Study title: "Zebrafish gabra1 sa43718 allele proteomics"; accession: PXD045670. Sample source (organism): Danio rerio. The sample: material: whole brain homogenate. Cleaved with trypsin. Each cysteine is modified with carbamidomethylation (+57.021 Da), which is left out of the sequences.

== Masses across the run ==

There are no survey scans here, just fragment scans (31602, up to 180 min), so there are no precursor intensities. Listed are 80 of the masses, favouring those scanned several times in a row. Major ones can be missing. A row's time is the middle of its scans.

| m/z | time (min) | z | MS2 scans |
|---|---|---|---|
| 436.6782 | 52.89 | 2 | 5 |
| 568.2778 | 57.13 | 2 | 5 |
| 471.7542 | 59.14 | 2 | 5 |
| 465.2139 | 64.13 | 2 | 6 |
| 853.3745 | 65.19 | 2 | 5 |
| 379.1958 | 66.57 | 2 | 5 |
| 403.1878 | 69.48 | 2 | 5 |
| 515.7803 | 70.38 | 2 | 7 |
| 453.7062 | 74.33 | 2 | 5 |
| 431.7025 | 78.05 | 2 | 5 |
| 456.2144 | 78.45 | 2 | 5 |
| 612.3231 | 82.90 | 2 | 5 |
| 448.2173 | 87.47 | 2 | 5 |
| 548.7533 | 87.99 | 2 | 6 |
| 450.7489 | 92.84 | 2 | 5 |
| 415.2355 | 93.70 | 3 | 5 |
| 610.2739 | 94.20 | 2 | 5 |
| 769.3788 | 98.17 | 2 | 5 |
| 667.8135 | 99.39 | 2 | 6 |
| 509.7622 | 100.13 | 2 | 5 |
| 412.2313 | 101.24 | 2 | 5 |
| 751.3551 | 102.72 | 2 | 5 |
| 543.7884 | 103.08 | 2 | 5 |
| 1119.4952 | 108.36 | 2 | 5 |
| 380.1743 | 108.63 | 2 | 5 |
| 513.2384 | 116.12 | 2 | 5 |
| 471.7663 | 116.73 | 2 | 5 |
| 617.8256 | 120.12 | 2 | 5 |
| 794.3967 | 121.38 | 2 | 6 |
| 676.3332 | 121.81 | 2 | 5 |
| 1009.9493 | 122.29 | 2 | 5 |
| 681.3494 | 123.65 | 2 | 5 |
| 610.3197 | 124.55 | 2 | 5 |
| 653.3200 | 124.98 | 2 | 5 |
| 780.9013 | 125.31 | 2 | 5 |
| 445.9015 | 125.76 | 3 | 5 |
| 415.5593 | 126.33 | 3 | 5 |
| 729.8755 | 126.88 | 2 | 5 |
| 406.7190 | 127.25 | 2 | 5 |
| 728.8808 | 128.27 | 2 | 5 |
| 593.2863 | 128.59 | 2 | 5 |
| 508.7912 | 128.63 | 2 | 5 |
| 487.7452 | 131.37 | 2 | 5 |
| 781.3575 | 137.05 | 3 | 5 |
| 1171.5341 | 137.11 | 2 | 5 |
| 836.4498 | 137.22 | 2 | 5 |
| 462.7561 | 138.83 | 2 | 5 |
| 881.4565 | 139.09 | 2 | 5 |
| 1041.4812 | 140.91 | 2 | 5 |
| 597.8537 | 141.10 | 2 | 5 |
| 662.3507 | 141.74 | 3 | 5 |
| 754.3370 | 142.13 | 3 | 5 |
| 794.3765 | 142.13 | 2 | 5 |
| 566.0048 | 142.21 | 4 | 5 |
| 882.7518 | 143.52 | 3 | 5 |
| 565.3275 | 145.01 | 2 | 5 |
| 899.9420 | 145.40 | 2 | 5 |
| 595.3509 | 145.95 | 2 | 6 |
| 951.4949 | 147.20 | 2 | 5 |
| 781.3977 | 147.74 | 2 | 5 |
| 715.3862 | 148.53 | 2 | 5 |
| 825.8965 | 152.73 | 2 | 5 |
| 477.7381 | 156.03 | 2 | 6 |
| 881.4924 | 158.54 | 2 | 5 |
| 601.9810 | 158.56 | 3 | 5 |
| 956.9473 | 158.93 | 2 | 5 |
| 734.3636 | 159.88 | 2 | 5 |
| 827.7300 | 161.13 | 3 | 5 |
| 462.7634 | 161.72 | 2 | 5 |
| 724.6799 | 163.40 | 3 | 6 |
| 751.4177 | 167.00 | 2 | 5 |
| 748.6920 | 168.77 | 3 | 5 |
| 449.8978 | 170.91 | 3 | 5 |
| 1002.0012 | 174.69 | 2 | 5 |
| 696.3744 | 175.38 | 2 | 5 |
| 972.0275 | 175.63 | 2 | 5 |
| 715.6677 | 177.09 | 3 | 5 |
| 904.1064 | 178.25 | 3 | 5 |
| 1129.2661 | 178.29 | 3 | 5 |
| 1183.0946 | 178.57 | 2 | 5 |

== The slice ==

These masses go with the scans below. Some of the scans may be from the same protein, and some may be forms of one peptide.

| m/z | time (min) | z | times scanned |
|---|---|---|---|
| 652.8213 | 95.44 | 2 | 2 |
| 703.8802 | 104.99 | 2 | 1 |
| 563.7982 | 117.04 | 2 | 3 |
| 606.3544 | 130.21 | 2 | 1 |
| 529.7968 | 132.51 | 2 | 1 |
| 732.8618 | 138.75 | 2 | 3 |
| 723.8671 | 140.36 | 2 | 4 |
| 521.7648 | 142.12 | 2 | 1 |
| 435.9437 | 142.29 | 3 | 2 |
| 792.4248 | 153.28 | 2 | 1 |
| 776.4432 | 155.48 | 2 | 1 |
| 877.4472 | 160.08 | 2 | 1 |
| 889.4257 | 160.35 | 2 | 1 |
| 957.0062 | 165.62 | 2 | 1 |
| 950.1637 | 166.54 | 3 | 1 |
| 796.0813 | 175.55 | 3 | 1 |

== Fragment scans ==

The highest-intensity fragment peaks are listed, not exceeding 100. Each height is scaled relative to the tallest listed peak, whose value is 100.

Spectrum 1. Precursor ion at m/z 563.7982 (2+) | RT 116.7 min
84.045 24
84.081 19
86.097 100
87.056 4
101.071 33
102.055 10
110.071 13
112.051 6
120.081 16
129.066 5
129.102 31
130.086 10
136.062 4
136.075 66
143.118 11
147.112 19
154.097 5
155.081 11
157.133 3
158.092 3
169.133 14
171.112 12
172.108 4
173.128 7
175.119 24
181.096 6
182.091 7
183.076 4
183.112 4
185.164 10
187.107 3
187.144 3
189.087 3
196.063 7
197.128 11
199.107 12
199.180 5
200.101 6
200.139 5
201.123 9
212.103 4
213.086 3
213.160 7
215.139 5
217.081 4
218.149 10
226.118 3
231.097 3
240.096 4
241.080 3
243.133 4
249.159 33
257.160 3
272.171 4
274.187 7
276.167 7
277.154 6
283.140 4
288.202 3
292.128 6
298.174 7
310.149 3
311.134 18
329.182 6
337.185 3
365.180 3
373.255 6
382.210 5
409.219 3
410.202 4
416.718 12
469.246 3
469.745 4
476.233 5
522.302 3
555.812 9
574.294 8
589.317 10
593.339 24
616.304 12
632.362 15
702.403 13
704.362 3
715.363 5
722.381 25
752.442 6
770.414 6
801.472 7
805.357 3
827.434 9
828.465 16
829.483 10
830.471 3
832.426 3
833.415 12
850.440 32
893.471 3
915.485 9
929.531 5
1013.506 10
Candidate sequences:
#1 IYQEGYVVR (confidence 0.99)
Ions assigned: 84.045 is Imm-E-H2O, 86.097 is Imm-L/I, 101.071 is Imm-Q, 102.055 is Imm-E, 136.075 is Imm-Y, 158.092 is y1-NH3, 175.119 is y1, 249.159 is a2, 257.160 is y2-NH3, 274.187 is y2, 277.154 is b2, 373.255 is y3, 416.718 is y7-H2O^2+, 593.339 is y5, 722.381 is y6, 832.426 is y7-H2O, 833.415 is y7-NH3, 850.440 is y7, 1013.506 is y8

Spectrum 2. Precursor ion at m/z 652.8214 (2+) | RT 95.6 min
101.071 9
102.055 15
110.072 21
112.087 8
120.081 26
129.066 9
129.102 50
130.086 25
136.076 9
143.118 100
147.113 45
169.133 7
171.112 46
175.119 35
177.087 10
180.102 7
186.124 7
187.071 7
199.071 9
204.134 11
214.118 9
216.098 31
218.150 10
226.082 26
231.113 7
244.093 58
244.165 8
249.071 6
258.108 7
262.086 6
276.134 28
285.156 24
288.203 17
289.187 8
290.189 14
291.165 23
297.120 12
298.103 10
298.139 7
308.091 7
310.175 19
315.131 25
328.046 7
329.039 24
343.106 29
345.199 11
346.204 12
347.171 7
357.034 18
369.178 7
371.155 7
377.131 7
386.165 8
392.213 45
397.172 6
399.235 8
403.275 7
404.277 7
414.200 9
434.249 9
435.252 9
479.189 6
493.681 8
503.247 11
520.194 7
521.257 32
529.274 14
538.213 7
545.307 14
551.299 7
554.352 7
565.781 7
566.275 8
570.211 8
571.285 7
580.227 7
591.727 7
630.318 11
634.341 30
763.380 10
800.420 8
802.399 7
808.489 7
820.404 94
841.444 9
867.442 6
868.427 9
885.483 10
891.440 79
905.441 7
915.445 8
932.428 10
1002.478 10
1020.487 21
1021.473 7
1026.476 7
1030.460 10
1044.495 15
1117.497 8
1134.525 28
Candidate sequences:
#1 AVNEAGEIETSGK (confidence 0.99)
Ions assigned: 101.071 is int(AG-CO), 102.055 is Imm-E, 129.066 is int(AG), 129.102 is y1-H2O, 130.086 is y1-NH3, 143.118 is a2, 147.113 is y1, 171.112 is b2, 186.124 is y2-H2O, 187.071 is int(GE), 204.134 is y2, 214.118 is int(VN), 216.098 is int(NE-CO), 226.082 is int(NE-H2O), 244.093 is int(NE), 258.108 is int(EAG), 285.156 is b3, 291.165 is y3, 297.120 is int(NEA-H2O), 315.131 is int(NEA), 392.213 is y4, 397.172 is b4-NH3, 414.200 is b4, 503.247 is y5-H2O, 521.257 is y5, 634.341 is y6, 763.380 is y7, 802.399 is y8-H2O, 820.404 is y8, 891.440 is y9, 1002.478 is y10-H2O, 1020.487 is y10, 1117.497 is y11-NH3, 1134.525 is y11

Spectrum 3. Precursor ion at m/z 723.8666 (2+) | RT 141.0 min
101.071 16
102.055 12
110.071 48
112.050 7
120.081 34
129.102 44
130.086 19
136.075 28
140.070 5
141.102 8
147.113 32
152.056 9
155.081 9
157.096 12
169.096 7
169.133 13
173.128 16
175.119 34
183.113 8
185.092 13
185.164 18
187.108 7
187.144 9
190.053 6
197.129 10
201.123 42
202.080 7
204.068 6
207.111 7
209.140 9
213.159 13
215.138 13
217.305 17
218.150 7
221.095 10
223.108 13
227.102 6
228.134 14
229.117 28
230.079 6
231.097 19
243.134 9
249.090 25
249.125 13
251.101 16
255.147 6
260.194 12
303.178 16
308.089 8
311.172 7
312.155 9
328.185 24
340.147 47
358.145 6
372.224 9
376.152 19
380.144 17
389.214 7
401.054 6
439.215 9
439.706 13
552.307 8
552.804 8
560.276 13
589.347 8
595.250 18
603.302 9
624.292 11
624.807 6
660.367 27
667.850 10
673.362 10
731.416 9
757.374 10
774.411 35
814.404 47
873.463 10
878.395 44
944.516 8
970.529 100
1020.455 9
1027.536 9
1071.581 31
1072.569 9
Candidate sequences:
#1 DLM(ox)TPVTIQEQR (confidence 0.99)
Ions assigned: 101.071 is Imm-Q, 102.055 is Imm-E, 175.119 is y1, 201.123 is a2, 229.117 is b2, 303.178 is y2, 312.155 is b3-CH4SO, 358.145 is b3-H2O, 376.152 is b3, 560.276 is y4, 673.362 is y5, 757.374 is y6-NH3, 774.411 is y6, 873.463 is y7, 970.529 is y8, 1071.581 is y9

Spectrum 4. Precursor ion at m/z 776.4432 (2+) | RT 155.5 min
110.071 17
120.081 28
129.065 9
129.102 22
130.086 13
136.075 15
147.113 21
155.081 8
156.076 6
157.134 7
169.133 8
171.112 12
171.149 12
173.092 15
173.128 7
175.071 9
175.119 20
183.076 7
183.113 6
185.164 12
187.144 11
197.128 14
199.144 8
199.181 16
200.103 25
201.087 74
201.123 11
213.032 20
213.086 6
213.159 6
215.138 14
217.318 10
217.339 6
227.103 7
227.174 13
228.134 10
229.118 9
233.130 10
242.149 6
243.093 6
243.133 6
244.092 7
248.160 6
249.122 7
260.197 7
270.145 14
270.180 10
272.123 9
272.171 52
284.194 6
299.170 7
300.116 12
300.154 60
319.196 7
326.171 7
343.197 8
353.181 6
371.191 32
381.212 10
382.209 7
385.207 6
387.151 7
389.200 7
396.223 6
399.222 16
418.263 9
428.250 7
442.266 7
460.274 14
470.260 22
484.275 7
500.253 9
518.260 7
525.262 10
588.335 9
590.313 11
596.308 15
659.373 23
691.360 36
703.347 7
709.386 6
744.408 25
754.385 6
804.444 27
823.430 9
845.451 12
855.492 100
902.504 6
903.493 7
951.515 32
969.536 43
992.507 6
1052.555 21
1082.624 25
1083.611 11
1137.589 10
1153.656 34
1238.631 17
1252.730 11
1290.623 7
Candidate sequences:
#1 AEVVALNPVAQEALK (confidence 0.99)
Ions assigned: 129.102 is y1-H2O, 130.086 is y1-NH3, 147.113 is y1, 173.092 is a2, 183.076 is b2-H2O, 201.087 is b2, 260.197 is y2, 270.180 is int(VVA), 284.194 is int(VAL), 299.170 is int(ALN), 300.154 is b3, 381.212 is b4-H2O, 382.209 is int(NPVA), 396.223 is int(ALNP), 399.222 is b4, 428.250 is y8^2+, 442.266 is y4-H2O, 460.274 is y4, 470.260 is b5, 525.262 is int(PVAQE), 588.335 is y5, 659.373 is y6, 855.492 is y8, 951.515 is y9-H2O, 969.536 is y9, 1082.624 is y10, 1153.656 is y11, 1252.730 is y12

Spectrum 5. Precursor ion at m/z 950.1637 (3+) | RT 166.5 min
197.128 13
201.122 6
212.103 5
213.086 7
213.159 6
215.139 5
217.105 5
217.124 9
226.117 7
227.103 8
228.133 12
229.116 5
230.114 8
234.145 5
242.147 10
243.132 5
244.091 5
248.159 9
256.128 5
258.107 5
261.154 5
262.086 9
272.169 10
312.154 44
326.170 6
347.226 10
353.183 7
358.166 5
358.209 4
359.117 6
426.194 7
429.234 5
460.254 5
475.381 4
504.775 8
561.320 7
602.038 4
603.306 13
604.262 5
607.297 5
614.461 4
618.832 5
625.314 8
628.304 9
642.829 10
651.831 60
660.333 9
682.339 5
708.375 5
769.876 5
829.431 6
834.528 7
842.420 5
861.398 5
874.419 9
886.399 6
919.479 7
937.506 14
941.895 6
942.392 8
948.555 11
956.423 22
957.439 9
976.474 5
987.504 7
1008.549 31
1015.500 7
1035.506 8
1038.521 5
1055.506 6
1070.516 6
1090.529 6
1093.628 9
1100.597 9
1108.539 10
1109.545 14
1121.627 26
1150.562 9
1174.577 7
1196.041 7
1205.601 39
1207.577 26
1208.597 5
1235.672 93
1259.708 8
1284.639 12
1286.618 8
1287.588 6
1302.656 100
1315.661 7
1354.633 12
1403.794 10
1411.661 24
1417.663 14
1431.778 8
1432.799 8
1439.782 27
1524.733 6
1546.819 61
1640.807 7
Candidate sequences:
#1 ASEPSRPVLALNPVDPPGTPEVYDVTK (confidence 0.90)
Ions assigned: 197.128 is int(PV), 201.122 is int(VT), 212.103 is int(NP), 213.086 is int(DP), 213.159 is int(VL), 227.103 is int(EP), 228.133 is int(LN), 229.116 is int(EV), 248.159 is y2, 256.128 is int(PGT), 312.154 is int(PVD), 326.170 is int(PEV), 347.226 is y3, 353.183 is int(PPGT), 426.194 is int(NPVD), 460.254 is b9-H2O^2+, 504.775 is b10^2+, 561.320 is b11^2+, 603.306 is y11^2+, 604.262 is int(PEVYD), 607.297 is y5-H2O, 625.314 is y5, 628.304 is b6, 642.829 is y12-H2O^2+, 651.831 is y12^2+, 937.506 is b9, 1008.549 is b10, 1090.529 is y10-H2O, 1093.628 is a11, 1108.539 is y10, 1109.545 is y10 isotope, 1121.627 is b11, 1205.601 is y11, 1235.672 is b12, 1284.639 is y12-H2O, 1302.656 is y12, 1403.794 is a14, 1417.663 is y13, 1431.778 is b14, 1546.819 is b15

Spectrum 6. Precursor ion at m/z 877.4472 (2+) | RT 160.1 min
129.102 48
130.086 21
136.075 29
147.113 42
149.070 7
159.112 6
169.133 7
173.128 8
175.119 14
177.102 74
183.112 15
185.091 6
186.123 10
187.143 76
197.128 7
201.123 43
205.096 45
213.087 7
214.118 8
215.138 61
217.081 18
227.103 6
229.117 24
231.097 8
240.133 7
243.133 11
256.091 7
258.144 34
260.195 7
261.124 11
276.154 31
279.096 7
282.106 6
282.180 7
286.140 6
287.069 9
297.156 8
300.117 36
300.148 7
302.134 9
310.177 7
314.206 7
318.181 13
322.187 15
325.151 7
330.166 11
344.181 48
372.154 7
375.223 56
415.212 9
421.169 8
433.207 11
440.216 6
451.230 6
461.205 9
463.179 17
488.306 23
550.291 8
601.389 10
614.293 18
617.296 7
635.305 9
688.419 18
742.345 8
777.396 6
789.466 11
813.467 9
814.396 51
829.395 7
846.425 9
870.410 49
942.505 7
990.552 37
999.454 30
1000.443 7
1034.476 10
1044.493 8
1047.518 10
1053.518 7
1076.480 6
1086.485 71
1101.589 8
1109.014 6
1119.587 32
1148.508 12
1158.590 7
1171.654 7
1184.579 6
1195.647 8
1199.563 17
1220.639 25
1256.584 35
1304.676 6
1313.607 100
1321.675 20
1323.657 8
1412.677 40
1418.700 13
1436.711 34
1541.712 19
Candidate sequences:
#1 GFIDTTENSTSLIVEK (confidence 0.99)
Ions assigned: 129.102 is y1-H2O, 130.086 is y1-NH3, 147.113 is y1, 177.102 is a2, 205.096 is b2, 258.144 is y2-H2O, 276.154 is y2, 314.206 is int(SLI), 318.181 is b3, 330.166 is int(IDT), 375.223 is y3, 433.207 is b4, 488.306 is y4, 601.389 is y5, 617.296 is b6-H2O, 635.305 is b6, 688.419 is y6, 789.466 is y7, 990.552 is y9, 1101.589 is y10-H2O, 1119.587 is y10, 1220.639 is y11, 1321.675 is y12, 1418.700 is y13-H2O, 1436.711 is y13
Likely also present: TLEVGGLSEGAQYEFR [z=2] - 175.119 is y1, 215.138 is b2, 322.187 is y2, 344.181 is b3, 451.230 is y3, 614.293 is y4, 742.345 is y5, 870.410 is y7, 999.454 is y8, 1086.485 is y9, 1199.563 is y10, 1256.584 is y11, 1313.607 is y12, 1412.677 is y13, 1541.712 is y14

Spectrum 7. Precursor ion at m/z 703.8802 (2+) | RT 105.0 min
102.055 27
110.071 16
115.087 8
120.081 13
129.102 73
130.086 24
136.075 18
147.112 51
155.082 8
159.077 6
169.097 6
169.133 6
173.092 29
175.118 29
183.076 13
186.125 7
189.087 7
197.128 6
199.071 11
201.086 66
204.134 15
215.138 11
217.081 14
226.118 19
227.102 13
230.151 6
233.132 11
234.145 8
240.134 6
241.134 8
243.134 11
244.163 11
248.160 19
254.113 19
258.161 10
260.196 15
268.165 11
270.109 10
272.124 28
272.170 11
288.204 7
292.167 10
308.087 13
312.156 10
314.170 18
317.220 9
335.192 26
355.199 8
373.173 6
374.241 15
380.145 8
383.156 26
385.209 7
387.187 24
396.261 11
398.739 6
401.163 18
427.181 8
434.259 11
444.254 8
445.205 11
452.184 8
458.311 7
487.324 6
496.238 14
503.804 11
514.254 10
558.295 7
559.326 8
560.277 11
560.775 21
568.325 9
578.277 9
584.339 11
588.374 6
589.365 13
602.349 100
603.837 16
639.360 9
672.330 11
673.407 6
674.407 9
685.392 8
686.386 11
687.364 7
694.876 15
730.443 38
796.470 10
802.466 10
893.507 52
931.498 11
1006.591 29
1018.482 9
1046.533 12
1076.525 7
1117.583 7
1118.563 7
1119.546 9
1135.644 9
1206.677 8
Candidate sequences:
#1 EAAELYKPAVSTK (confidence 0.99)
Ions assigned: 102.055 is a1, 129.102 is y1-H2O, 130.086 is y1-NH3, 136.075 is Imm-Y, 147.112 is y1, 169.097 is int(PA), 173.092 is a2, 183.076 is b2-H2O, 189.087 is int(ST), 201.086 is b2, 215.138 is int(EL-CO), 230.151 is y2-H2O, 243.134 is int(EL), 248.160 is y2, 254.113 is b3-H2O, 268.165 is int(PAV), 272.124 is b3, 292.167 is int(YK), 314.170 is int(AEL), 335.192 is y3, 355.199 is int(PAVS), 373.173 is a4, 383.156 is b4-H2O, 385.209 is int(AAEL), 396.261 is int(KPAV), 401.163 is b4, 434.259 is y4, 496.238 is b5-H2O, 503.804 is y9^2+, 514.254 is b5, 568.325 is y10^2+, 584.339 is y6-H2O, 602.349 is y6, 603.837 is y11^2+, 639.360 is y12^2+, 694.876 is prec-H2O^2+, 730.443 is y7, 893.507 is y8, 1006.591 is y9, 1135.644 is y10, 1206.677 is y11

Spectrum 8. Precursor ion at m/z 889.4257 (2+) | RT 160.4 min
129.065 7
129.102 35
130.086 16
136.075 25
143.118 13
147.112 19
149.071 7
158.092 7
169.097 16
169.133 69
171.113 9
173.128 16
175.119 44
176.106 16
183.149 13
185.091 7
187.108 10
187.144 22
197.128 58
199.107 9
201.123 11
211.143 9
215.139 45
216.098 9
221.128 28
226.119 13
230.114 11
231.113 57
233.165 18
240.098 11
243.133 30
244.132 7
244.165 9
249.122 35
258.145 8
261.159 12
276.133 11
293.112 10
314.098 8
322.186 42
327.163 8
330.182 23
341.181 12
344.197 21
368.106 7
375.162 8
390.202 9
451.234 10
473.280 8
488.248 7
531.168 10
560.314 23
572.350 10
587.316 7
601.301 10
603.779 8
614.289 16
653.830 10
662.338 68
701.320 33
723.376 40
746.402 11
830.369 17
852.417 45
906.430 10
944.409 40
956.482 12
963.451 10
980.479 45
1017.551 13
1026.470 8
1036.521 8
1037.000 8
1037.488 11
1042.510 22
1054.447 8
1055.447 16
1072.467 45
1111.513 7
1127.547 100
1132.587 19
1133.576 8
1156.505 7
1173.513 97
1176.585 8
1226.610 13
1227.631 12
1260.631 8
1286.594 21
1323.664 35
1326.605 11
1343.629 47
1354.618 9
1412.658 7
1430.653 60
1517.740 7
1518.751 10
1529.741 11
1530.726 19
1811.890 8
Candidate sequences:
#1 FTVSGLTQNESYEFR (confidence 0.99)
Ions assigned: 136.075 is Imm-Y, 158.092 is y1-NH3, 175.119 is y1, 221.128 is a2, 231.113 is b2-H2O, 249.122 is b2, 258.145 is int(SGL), 322.186 is y2, 330.182 is b3-H2O, 451.234 is y3, 587.316 is b6-H2O, 614.289 is y4, 701.320 is y5, 830.369 is y6, 944.409 is y7, 1054.447 is y8-H2O, 1055.447 is y8-NH3, 1072.467 is y8, 1156.505 is y9-NH3, 1173.513 is y9, 1286.594 is y10, 1326.605 is y11-NH3, 1343.629 is y11, 1412.658 is y12-H2O, 1430.653 is y12, 1529.741 is y13

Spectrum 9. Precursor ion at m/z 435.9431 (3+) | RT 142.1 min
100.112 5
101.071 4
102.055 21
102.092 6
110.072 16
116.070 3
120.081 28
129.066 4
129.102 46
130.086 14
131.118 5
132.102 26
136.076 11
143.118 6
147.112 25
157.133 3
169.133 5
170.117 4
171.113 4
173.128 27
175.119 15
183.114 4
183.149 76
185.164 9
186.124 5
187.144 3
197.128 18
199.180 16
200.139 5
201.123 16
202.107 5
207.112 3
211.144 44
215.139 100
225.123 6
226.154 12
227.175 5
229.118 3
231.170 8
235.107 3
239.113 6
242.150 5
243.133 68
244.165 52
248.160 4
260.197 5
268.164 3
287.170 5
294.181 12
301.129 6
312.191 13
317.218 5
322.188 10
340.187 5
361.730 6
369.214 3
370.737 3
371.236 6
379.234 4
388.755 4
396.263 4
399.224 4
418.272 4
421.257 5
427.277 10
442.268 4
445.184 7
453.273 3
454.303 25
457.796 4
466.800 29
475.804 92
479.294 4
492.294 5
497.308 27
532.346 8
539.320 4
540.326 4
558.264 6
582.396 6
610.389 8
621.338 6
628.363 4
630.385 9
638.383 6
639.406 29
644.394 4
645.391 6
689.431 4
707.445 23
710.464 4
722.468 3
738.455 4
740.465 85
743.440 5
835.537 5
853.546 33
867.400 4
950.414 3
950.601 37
Candidate sequences:
#1 IEIPLTGKPLPK (confidence 0.99)
Ions assigned: 102.055 is Imm-E, 129.102 is y1-H2O, 130.086 is y1-NH3, 147.112 is y1, 183.149 is int(IP-CO), 186.124 is int(GK), 211.144 is int(IP), 215.139 is a2, 225.123 is b2-H2O, 226.154 is y2-H2O, 243.133 is b2, 244.165 is y2, 287.170 is int(TGK), 294.181 is int(PLT-H2O), 312.191 is int(PLT), 340.187 is int(EIP), 361.730 is y7-H2O^2+, 369.214 is int(PLTG), 370.737 is y7^2+, 418.272 is y8-H2O^2+, 427.277 is y8^2+, 453.273 is b4, 454.303 is y4, 466.800 is y9-H2O^2+, 475.804 is y9^2+, 497.308 is int(PLTGK), 532.346 is y10^2+, 582.396 is y5, 740.465 is y7, 835.537 is y8-H2O, 853.546 is y8, 950.601 is y9

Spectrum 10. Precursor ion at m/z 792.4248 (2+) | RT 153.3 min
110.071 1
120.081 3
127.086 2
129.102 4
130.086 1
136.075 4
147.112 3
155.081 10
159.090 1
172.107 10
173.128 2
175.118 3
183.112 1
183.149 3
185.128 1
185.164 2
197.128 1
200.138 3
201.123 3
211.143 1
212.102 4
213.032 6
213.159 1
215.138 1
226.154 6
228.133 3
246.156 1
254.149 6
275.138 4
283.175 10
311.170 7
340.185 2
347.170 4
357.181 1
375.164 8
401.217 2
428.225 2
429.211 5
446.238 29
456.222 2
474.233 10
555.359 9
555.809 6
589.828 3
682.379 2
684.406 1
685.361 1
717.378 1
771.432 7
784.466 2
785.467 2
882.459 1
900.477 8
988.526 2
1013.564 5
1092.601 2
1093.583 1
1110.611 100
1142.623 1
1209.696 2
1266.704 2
Candidate sequences:
#1 YGPGVPLESEPVIAR (confidence 0.99)
Ions assigned: 127.086 is int(GP-CO), 136.075 is Imm-Y, 155.081 is int(GP), 175.118 is y1, 183.149 is int(PL-CO), 185.128 is int(IA), 185.164 is int(VI-CO), 197.128 is int(VP), 211.143 is int(PL), 212.102 is int(GPG), 213.159 is int(VI), 246.156 is y2, 254.149 is int(PGV), 311.170 is int(GPGV), 340.185 is int(PLE), 347.170 is a4, 375.164 is b4, 446.238 is a5, 456.222 is b5-H2O, 474.233 is b5, 555.359 is y5, 555.809 is y10^2+, 682.379 is y13^2+, 684.406 is y6, 771.432 is y7, 882.459 is y8-H2O, 900.477 is y8, 1013.564 is y9, 1092.601 is y10-H2O, 1093.583 is y10-NH3, 1110.611 is y10, 1266.704 is y12

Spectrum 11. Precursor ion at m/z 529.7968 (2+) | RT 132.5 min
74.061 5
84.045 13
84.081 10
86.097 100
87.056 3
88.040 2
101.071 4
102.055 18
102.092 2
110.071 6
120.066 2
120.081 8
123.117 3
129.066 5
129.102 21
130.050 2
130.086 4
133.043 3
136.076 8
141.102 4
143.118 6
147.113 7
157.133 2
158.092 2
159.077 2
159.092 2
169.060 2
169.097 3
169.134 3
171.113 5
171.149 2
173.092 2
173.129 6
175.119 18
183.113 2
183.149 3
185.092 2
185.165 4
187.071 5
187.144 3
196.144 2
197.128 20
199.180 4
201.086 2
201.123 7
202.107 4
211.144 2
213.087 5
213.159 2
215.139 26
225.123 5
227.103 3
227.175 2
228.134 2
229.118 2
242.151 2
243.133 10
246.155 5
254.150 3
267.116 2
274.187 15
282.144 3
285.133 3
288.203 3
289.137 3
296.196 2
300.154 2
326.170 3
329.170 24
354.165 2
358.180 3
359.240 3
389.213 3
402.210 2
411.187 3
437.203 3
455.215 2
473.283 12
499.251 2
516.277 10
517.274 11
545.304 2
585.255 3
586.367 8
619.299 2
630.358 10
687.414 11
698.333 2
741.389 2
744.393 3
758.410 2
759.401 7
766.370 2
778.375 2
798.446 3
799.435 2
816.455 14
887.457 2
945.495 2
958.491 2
Candidate sequences:
#1 EIETLNIAR (confidence 0.99)
Ions assigned: 74.061 is Imm-T, 84.045 is Imm-E-H2O, 86.097 is Imm-L/I, 87.056 is Imm-N, 102.055 is a1, 158.092 is y1-NH3, 175.119 is y1, 215.139 is a2, 225.123 is b2-H2O, 243.133 is b2, 246.155 is y2, 354.165 is b3-H2O, 359.240 is y3, 455.215 is b4-H2O, 473.283 is y4, 586.367 is y5, 687.414 is y6, 798.446 is y7-H2O, 799.435 is y7-NH3, 816.455 is y7

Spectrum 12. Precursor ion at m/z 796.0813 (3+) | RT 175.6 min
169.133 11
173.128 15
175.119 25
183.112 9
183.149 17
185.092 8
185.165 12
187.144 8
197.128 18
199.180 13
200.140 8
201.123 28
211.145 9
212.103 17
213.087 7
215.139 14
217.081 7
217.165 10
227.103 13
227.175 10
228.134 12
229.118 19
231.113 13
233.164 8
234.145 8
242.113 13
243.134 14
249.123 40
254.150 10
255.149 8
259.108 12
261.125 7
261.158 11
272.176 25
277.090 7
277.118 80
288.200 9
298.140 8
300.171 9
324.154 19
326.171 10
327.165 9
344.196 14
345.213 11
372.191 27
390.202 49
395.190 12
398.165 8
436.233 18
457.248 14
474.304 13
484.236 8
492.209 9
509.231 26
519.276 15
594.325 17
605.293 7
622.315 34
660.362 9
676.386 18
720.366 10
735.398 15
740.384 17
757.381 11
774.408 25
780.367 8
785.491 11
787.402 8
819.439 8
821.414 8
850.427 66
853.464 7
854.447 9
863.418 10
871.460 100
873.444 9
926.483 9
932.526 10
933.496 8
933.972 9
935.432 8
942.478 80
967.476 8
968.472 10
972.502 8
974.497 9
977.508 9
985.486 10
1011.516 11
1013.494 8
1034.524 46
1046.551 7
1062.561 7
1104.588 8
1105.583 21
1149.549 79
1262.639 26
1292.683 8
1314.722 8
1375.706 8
Candidate sequences:
#1 EFLIPPEANLIDYPNGELSVR (confidence 0.99)
Ions assigned: 173.128 is int(LS-CO), 175.119 is y1, 183.112 is int(LS-H2O), 183.149 is int(IP-CO), 199.180 is int(LI-CO), 200.140 is int(NL-CO), 201.123 is int(LS), 211.145 is int(IP), 212.103 is int(PN), 215.139 is int(EL-CO), 227.103 is int(PE), 227.175 is int(LI), 228.134 is int(NL), 229.118 is int(ID), 233.164 is int(FL-CO), 243.134 is int(EL), 249.123 is a2, 259.108 is b2-H2O, 261.125 is int(YP), 261.158 is int(FL), 277.118 is b2, 298.140 is int(PEA), 324.154 is int(PPE), 344.196 is y3-NH3, 372.191 is b3-H2O, 390.202 is b3, 395.190 is int(PPEA), 398.165 is int(PNGE), 436.233 is y8^2+, 474.304 is y4, 509.231 is int(PPEAN), 622.315 is int(PPEANL), 660.362 is y6, 757.381 is y7-NH3, 774.408 is y7, 853.464 is y8-H2O, 854.447 is y8-NH3, 871.460 is y8, 933.972 is y17-NH3^2+, 942.478 is y17^2+, 1011.516 is b9, 1034.524 is y9, 1046.551 is y19-H2O^2+, 1149.549 is y10, 1262.639 is y11, 1375.706 is y12

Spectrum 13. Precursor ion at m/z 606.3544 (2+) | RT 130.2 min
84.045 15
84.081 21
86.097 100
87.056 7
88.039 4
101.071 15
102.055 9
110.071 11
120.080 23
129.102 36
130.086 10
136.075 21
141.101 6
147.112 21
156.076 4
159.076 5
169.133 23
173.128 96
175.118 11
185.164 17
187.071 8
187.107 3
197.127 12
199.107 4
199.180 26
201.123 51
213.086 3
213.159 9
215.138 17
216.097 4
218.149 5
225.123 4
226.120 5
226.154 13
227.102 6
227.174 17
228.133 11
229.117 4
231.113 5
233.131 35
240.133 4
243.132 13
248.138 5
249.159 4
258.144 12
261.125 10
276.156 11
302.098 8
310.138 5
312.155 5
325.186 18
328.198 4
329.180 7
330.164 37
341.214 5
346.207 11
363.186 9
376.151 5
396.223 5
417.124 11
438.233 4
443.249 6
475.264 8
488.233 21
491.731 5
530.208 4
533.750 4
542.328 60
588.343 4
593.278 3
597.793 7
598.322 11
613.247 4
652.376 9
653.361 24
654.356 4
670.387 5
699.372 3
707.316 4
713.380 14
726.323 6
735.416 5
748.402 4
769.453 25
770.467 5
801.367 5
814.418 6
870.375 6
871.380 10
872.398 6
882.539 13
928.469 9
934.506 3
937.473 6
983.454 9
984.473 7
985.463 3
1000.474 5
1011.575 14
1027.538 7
Candidate sequences:
#1 SIEIVQPVQAK (confidence 0.99)
Ions assigned: 84.045 is Imm-E-H2O, 84.081 is Imm-K-NH3, 86.097 is Imm-L/I, 101.071 is Imm-Q, 102.055 is Imm-E, 129.102 is y1-H2O, 130.086 is y1-NH3, 147.112 is y1, 169.133 is int(PV-CO), 173.128 is a2, 185.164 is int(IV-CO), 197.127 is int(PV), 201.123 is b2, 213.159 is int(IV), 215.138 is int(IE-CO), 218.149 is y2, 225.123 is int(IE-H2O), 226.120 is int(QP), 228.133 is int(VQ), 243.132 is int(IE), 312.155 is b3-H2O, 325.186 is int(VQP), 328.198 is y3-H2O, 329.180 is y3-NH3, 330.164 is b3, 341.214 is int(IVQ), 346.207 is y3, 396.223 is int(PVQA), 443.249 is b4, 769.453 is y7, 882.539 is y8, 1011.575 is y9
Likely also present: M(ox)LDADDIVNTPKPDEK [z=3] - 261.125 is b2, 276.156 is y2, 376.151 is b3, 488.233 is y4, 713.380 is y6, 928.469 is y8, 1027.538 is y9

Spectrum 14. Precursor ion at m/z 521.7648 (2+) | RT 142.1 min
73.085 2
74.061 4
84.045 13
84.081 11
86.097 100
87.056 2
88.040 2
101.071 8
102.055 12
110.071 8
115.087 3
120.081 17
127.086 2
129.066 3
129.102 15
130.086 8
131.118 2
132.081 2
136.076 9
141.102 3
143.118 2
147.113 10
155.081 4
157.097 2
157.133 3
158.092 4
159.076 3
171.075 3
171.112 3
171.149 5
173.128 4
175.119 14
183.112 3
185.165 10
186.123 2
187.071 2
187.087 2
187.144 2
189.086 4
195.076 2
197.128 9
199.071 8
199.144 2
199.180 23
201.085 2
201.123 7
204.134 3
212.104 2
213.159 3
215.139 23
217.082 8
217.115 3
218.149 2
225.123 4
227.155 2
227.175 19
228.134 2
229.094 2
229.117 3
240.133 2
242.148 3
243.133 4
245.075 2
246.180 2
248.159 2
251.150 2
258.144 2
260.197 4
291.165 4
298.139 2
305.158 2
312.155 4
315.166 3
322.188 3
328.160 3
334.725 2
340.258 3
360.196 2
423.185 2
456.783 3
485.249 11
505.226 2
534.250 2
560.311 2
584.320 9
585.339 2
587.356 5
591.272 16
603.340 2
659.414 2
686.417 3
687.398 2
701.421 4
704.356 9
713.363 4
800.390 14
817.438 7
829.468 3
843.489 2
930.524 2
Candidate sequences:
#1 ELSEVYFR (confidence 0.99)
Ions assigned: 84.045 is Imm-E-H2O, 86.097 is Imm-L/I, 102.055 is a1, 120.081 is Imm-F, 136.076 is Imm-Y, 158.092 is y1-NH3, 175.119 is y1, 215.139 is a2, 225.123 is b2-H2O, 243.133 is b2, 305.158 is y2-NH3, 312.155 is b3-H2O, 322.188 is y2, 485.249 is y3, 584.320 is y4, 713.363 is y5, 800.390 is y6
Likely also present: LLLLGGGESGK [z=2] - 147.113 is y1, 204.134 is y2, 227.175 is b2, 291.165 is y3, 340.258 is b3, 534.250 is y6, 591.272 is y7, 704.356 is y8, 817.438 is y9, 930.524 is y10

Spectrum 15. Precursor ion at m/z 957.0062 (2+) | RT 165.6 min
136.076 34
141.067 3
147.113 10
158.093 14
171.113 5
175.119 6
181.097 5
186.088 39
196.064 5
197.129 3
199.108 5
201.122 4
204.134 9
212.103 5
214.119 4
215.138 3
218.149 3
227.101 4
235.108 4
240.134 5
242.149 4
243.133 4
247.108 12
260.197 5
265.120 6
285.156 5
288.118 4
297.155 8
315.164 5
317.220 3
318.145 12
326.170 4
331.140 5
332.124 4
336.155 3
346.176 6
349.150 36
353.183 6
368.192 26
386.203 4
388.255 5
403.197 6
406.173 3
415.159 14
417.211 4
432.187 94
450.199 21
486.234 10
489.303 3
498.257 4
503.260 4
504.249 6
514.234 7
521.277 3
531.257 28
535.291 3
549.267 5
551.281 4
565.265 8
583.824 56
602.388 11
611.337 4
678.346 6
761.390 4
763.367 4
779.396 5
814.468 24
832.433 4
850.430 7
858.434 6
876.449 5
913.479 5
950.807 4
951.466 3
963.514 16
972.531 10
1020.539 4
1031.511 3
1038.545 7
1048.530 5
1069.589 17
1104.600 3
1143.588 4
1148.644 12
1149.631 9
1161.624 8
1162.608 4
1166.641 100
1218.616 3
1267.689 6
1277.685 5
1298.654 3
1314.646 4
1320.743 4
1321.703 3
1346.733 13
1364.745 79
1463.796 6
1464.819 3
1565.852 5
Candidate sequences:
#1 NAYTVPTPPGTPDITAIGK (confidence 0.99)
Ions assigned: 136.076 is Imm-Y, 147.113 is y1, 158.093 is a2, 171.113 is int(IG), 181.097 is int(PT-H2O), 186.088 is b2, 197.129 is int(VP), 199.108 is int(PT), 201.122 is int(TV), 204.134 is y2, 215.138 is int(IT), 235.108 is int(AY), 242.149 is int(AIG), 247.108 is int(YT-H2O), 265.120 is int(YT), 317.220 is y3, 318.145 is int(AYT-H2O), 326.170 is int(PDI), 331.140 is b3-H2O, 332.124 is b3-NH3, 336.155 is int(AYT), 349.150 is b3, 353.183 is int(TPPG), 388.255 is y4, 432.187 is b4-H2O, 450.199 is b4, 489.303 is y5, 498.257 is int(PDITA), 531.257 is b5-H2O, 549.267 is b5, 551.281 is int(PTPPGT), 565.265 is int(PPGTPD), 583.824 is y12^2+, 602.388 is y6, 611.337 is int(PDITAI), 814.468 is y8, 972.531 is y10, 1069.589 is y11, 1166.641 is y12, 1267.689 is y13, 1346.733 is y14-H2O, 1364.745 is y14

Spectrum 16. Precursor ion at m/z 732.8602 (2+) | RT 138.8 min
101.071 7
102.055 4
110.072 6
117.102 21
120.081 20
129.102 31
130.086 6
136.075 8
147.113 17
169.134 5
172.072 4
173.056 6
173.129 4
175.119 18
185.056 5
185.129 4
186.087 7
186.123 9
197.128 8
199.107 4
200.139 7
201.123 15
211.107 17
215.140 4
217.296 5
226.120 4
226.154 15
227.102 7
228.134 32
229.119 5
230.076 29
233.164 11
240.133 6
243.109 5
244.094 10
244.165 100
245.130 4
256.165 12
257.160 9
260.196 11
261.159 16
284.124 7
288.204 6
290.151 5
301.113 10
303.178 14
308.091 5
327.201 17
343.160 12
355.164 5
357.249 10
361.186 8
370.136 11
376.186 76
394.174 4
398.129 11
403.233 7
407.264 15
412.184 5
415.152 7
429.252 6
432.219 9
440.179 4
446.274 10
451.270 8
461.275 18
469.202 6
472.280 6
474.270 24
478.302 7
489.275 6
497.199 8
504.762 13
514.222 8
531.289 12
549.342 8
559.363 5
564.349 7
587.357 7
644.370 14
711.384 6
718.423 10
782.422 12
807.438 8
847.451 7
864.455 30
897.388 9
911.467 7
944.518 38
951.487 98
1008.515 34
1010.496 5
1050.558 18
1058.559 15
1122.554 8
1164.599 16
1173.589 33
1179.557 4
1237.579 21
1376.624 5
Candidate sequences:
#1 DGGANVSGYIVEQR (confidence 0.99)
Ions assigned: 101.071 is Imm-Q, 102.055 is Imm-E, 136.075 is Imm-Y, 173.056 is b2, 175.119 is y1, 186.087 is int(GGA), 230.076 is b3, 243.109 is int(GAN), 301.113 is b4, 303.178 is y2, 398.129 is b5-NH3, 415.152 is b5, 432.219 is y3, 497.199 is b6-NH3, 514.222 is b6, 531.289 is y4, 644.370 is y5, 807.438 is y6, 864.455 is y7, 951.487 is y8, 1050.558 is y9, 1164.599 is y10
Likely also present: VQDNPEAM(ox)IYLR [z=2] - 228.134 is b2, 288.204 is y2, 343.160 is b3, 564.349 is y4, 711.384 is y5, 782.422 is y6, 911.467 is y7, 1008.515 is y8, 1122.554 is y9, 1237.579 is y10

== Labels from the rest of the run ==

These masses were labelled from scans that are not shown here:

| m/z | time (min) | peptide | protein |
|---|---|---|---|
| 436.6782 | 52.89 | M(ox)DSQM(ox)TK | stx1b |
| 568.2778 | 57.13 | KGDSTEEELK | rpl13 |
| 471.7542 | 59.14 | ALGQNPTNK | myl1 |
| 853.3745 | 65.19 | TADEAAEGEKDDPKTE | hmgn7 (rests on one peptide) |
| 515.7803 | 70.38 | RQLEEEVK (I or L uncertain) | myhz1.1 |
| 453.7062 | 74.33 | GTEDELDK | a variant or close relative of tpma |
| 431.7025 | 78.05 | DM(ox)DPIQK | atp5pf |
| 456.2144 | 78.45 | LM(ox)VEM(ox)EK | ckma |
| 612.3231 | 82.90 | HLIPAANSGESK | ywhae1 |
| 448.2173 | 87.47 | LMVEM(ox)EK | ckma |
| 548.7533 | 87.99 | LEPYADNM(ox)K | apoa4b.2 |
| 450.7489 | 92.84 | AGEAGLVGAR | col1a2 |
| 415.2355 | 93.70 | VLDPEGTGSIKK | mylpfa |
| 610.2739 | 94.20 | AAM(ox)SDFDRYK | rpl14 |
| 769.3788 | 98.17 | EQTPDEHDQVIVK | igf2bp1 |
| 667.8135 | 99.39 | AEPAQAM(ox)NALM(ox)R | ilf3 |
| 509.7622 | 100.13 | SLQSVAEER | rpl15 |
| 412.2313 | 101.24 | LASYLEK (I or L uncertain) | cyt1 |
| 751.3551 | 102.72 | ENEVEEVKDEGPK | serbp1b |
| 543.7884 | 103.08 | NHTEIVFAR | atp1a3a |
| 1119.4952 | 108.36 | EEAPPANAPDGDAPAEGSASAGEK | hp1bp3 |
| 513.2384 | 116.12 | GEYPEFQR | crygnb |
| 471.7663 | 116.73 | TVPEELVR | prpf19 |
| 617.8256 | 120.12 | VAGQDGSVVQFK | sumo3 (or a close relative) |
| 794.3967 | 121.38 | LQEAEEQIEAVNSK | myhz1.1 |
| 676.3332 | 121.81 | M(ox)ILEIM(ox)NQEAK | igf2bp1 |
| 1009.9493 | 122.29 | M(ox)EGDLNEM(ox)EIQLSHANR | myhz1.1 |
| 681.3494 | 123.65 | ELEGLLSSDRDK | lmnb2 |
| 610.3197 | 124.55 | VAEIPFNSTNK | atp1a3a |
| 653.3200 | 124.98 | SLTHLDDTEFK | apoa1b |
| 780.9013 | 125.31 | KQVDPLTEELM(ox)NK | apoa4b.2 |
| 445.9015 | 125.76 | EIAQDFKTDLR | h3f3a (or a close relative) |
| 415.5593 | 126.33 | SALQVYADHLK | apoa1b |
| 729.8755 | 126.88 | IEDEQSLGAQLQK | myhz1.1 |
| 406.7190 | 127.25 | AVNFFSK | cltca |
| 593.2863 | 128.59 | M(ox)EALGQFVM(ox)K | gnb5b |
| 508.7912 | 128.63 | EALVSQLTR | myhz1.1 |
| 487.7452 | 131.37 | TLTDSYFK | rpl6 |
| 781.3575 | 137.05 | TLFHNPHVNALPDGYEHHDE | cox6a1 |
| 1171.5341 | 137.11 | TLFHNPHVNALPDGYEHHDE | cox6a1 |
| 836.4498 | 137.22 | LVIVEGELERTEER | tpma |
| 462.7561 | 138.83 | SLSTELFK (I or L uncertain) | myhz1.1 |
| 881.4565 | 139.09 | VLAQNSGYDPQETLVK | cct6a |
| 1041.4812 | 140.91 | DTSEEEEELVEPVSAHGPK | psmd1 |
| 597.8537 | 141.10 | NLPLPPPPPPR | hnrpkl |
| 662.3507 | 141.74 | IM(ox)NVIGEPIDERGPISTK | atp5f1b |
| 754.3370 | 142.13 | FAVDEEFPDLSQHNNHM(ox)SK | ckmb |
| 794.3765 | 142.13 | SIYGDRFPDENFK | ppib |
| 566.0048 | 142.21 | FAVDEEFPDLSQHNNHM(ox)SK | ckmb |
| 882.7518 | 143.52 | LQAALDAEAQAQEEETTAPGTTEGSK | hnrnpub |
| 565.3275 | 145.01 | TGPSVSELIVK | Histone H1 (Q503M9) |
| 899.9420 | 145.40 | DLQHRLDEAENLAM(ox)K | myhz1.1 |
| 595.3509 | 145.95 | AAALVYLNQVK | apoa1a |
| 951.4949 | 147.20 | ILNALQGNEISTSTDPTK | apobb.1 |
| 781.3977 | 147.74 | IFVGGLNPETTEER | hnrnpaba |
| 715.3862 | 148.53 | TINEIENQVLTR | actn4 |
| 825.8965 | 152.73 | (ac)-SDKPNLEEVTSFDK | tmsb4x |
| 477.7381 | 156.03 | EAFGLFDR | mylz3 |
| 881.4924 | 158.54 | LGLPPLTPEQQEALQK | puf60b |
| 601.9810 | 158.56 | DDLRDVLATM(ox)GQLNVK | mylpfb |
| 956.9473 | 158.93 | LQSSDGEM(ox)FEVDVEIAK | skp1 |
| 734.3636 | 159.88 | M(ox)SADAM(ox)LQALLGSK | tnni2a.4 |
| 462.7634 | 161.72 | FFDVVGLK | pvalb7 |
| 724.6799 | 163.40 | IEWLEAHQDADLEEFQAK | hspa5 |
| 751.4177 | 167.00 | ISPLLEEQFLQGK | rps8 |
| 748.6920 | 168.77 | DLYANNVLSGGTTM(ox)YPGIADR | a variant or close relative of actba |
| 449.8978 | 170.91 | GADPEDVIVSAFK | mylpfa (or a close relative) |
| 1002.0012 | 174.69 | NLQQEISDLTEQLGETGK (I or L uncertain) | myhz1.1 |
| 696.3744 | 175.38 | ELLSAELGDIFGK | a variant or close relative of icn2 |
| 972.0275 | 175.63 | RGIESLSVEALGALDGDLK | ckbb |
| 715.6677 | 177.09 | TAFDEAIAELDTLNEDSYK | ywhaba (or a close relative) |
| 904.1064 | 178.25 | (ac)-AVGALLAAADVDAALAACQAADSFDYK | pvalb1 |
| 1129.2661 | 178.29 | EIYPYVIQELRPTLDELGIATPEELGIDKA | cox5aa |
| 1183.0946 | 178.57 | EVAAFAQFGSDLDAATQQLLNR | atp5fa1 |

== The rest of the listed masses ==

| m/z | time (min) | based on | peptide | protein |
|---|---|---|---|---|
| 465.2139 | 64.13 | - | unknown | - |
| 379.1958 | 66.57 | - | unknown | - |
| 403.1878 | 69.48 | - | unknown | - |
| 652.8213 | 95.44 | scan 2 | AVNEAGEIETSGK | ttn.2 |
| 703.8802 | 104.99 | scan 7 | EAAELYKPAVSTK | ttn.2 |
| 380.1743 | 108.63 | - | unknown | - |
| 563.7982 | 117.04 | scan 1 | IYQEGYVVR | ttn.2 |
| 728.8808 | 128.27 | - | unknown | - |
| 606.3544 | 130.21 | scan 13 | SIEIVQPVQAK | ttn.2 |
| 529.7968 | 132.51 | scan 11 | EIETLNIAR | ttn.2 |
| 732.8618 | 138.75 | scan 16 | DGGANVSGYIVEQR | ttn.2 |
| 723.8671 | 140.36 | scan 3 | DLM(ox)TPVTIQEQR | ttn.2 |
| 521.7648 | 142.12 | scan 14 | ELSEVYFR | ttn.2 |
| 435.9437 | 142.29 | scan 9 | IEIPLTGKPLPK | ttn.2 |
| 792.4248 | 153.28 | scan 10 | YGPGVPLESEPVIAR | ttn.2 |
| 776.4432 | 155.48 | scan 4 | AEVVALNPVAQEALK | ttn.2 |
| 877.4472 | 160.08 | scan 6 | GFIDTTENSTSLIVEK | ttn.2 |
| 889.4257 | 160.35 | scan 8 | FTVSGLTQNESYEFR | ttn.2 |
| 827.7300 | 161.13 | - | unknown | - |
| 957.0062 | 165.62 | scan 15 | NAYTVPTPPGTPDITAIGK | ttn.2 |
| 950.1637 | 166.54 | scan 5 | ASEPSRPVLALNPVDPPGTPEVYDVTK | ttn.2 |
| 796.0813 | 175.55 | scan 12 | EFLIPPEANLIDYPNGELSVR | ttn.2 |

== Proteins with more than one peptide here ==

- Scans 1, 2, 3, 4, 5, 6, 7, 8, 9, 10, 11, 12, 13, 14, 15 and 16: 16 peptides of Titin isoform X1 (ttn.2, A0AC58GHF7). These scans cover residues 25194-25205, 25525-25539, 25951-25961, 26225-26232, 26254-26274, 27621-27647, 27916-27949, 28186-28201, 28417-28428, 28555-28568, 28837-28845, 29303-29315, 29991-29999 and 30614-30641 of its 31820 residues.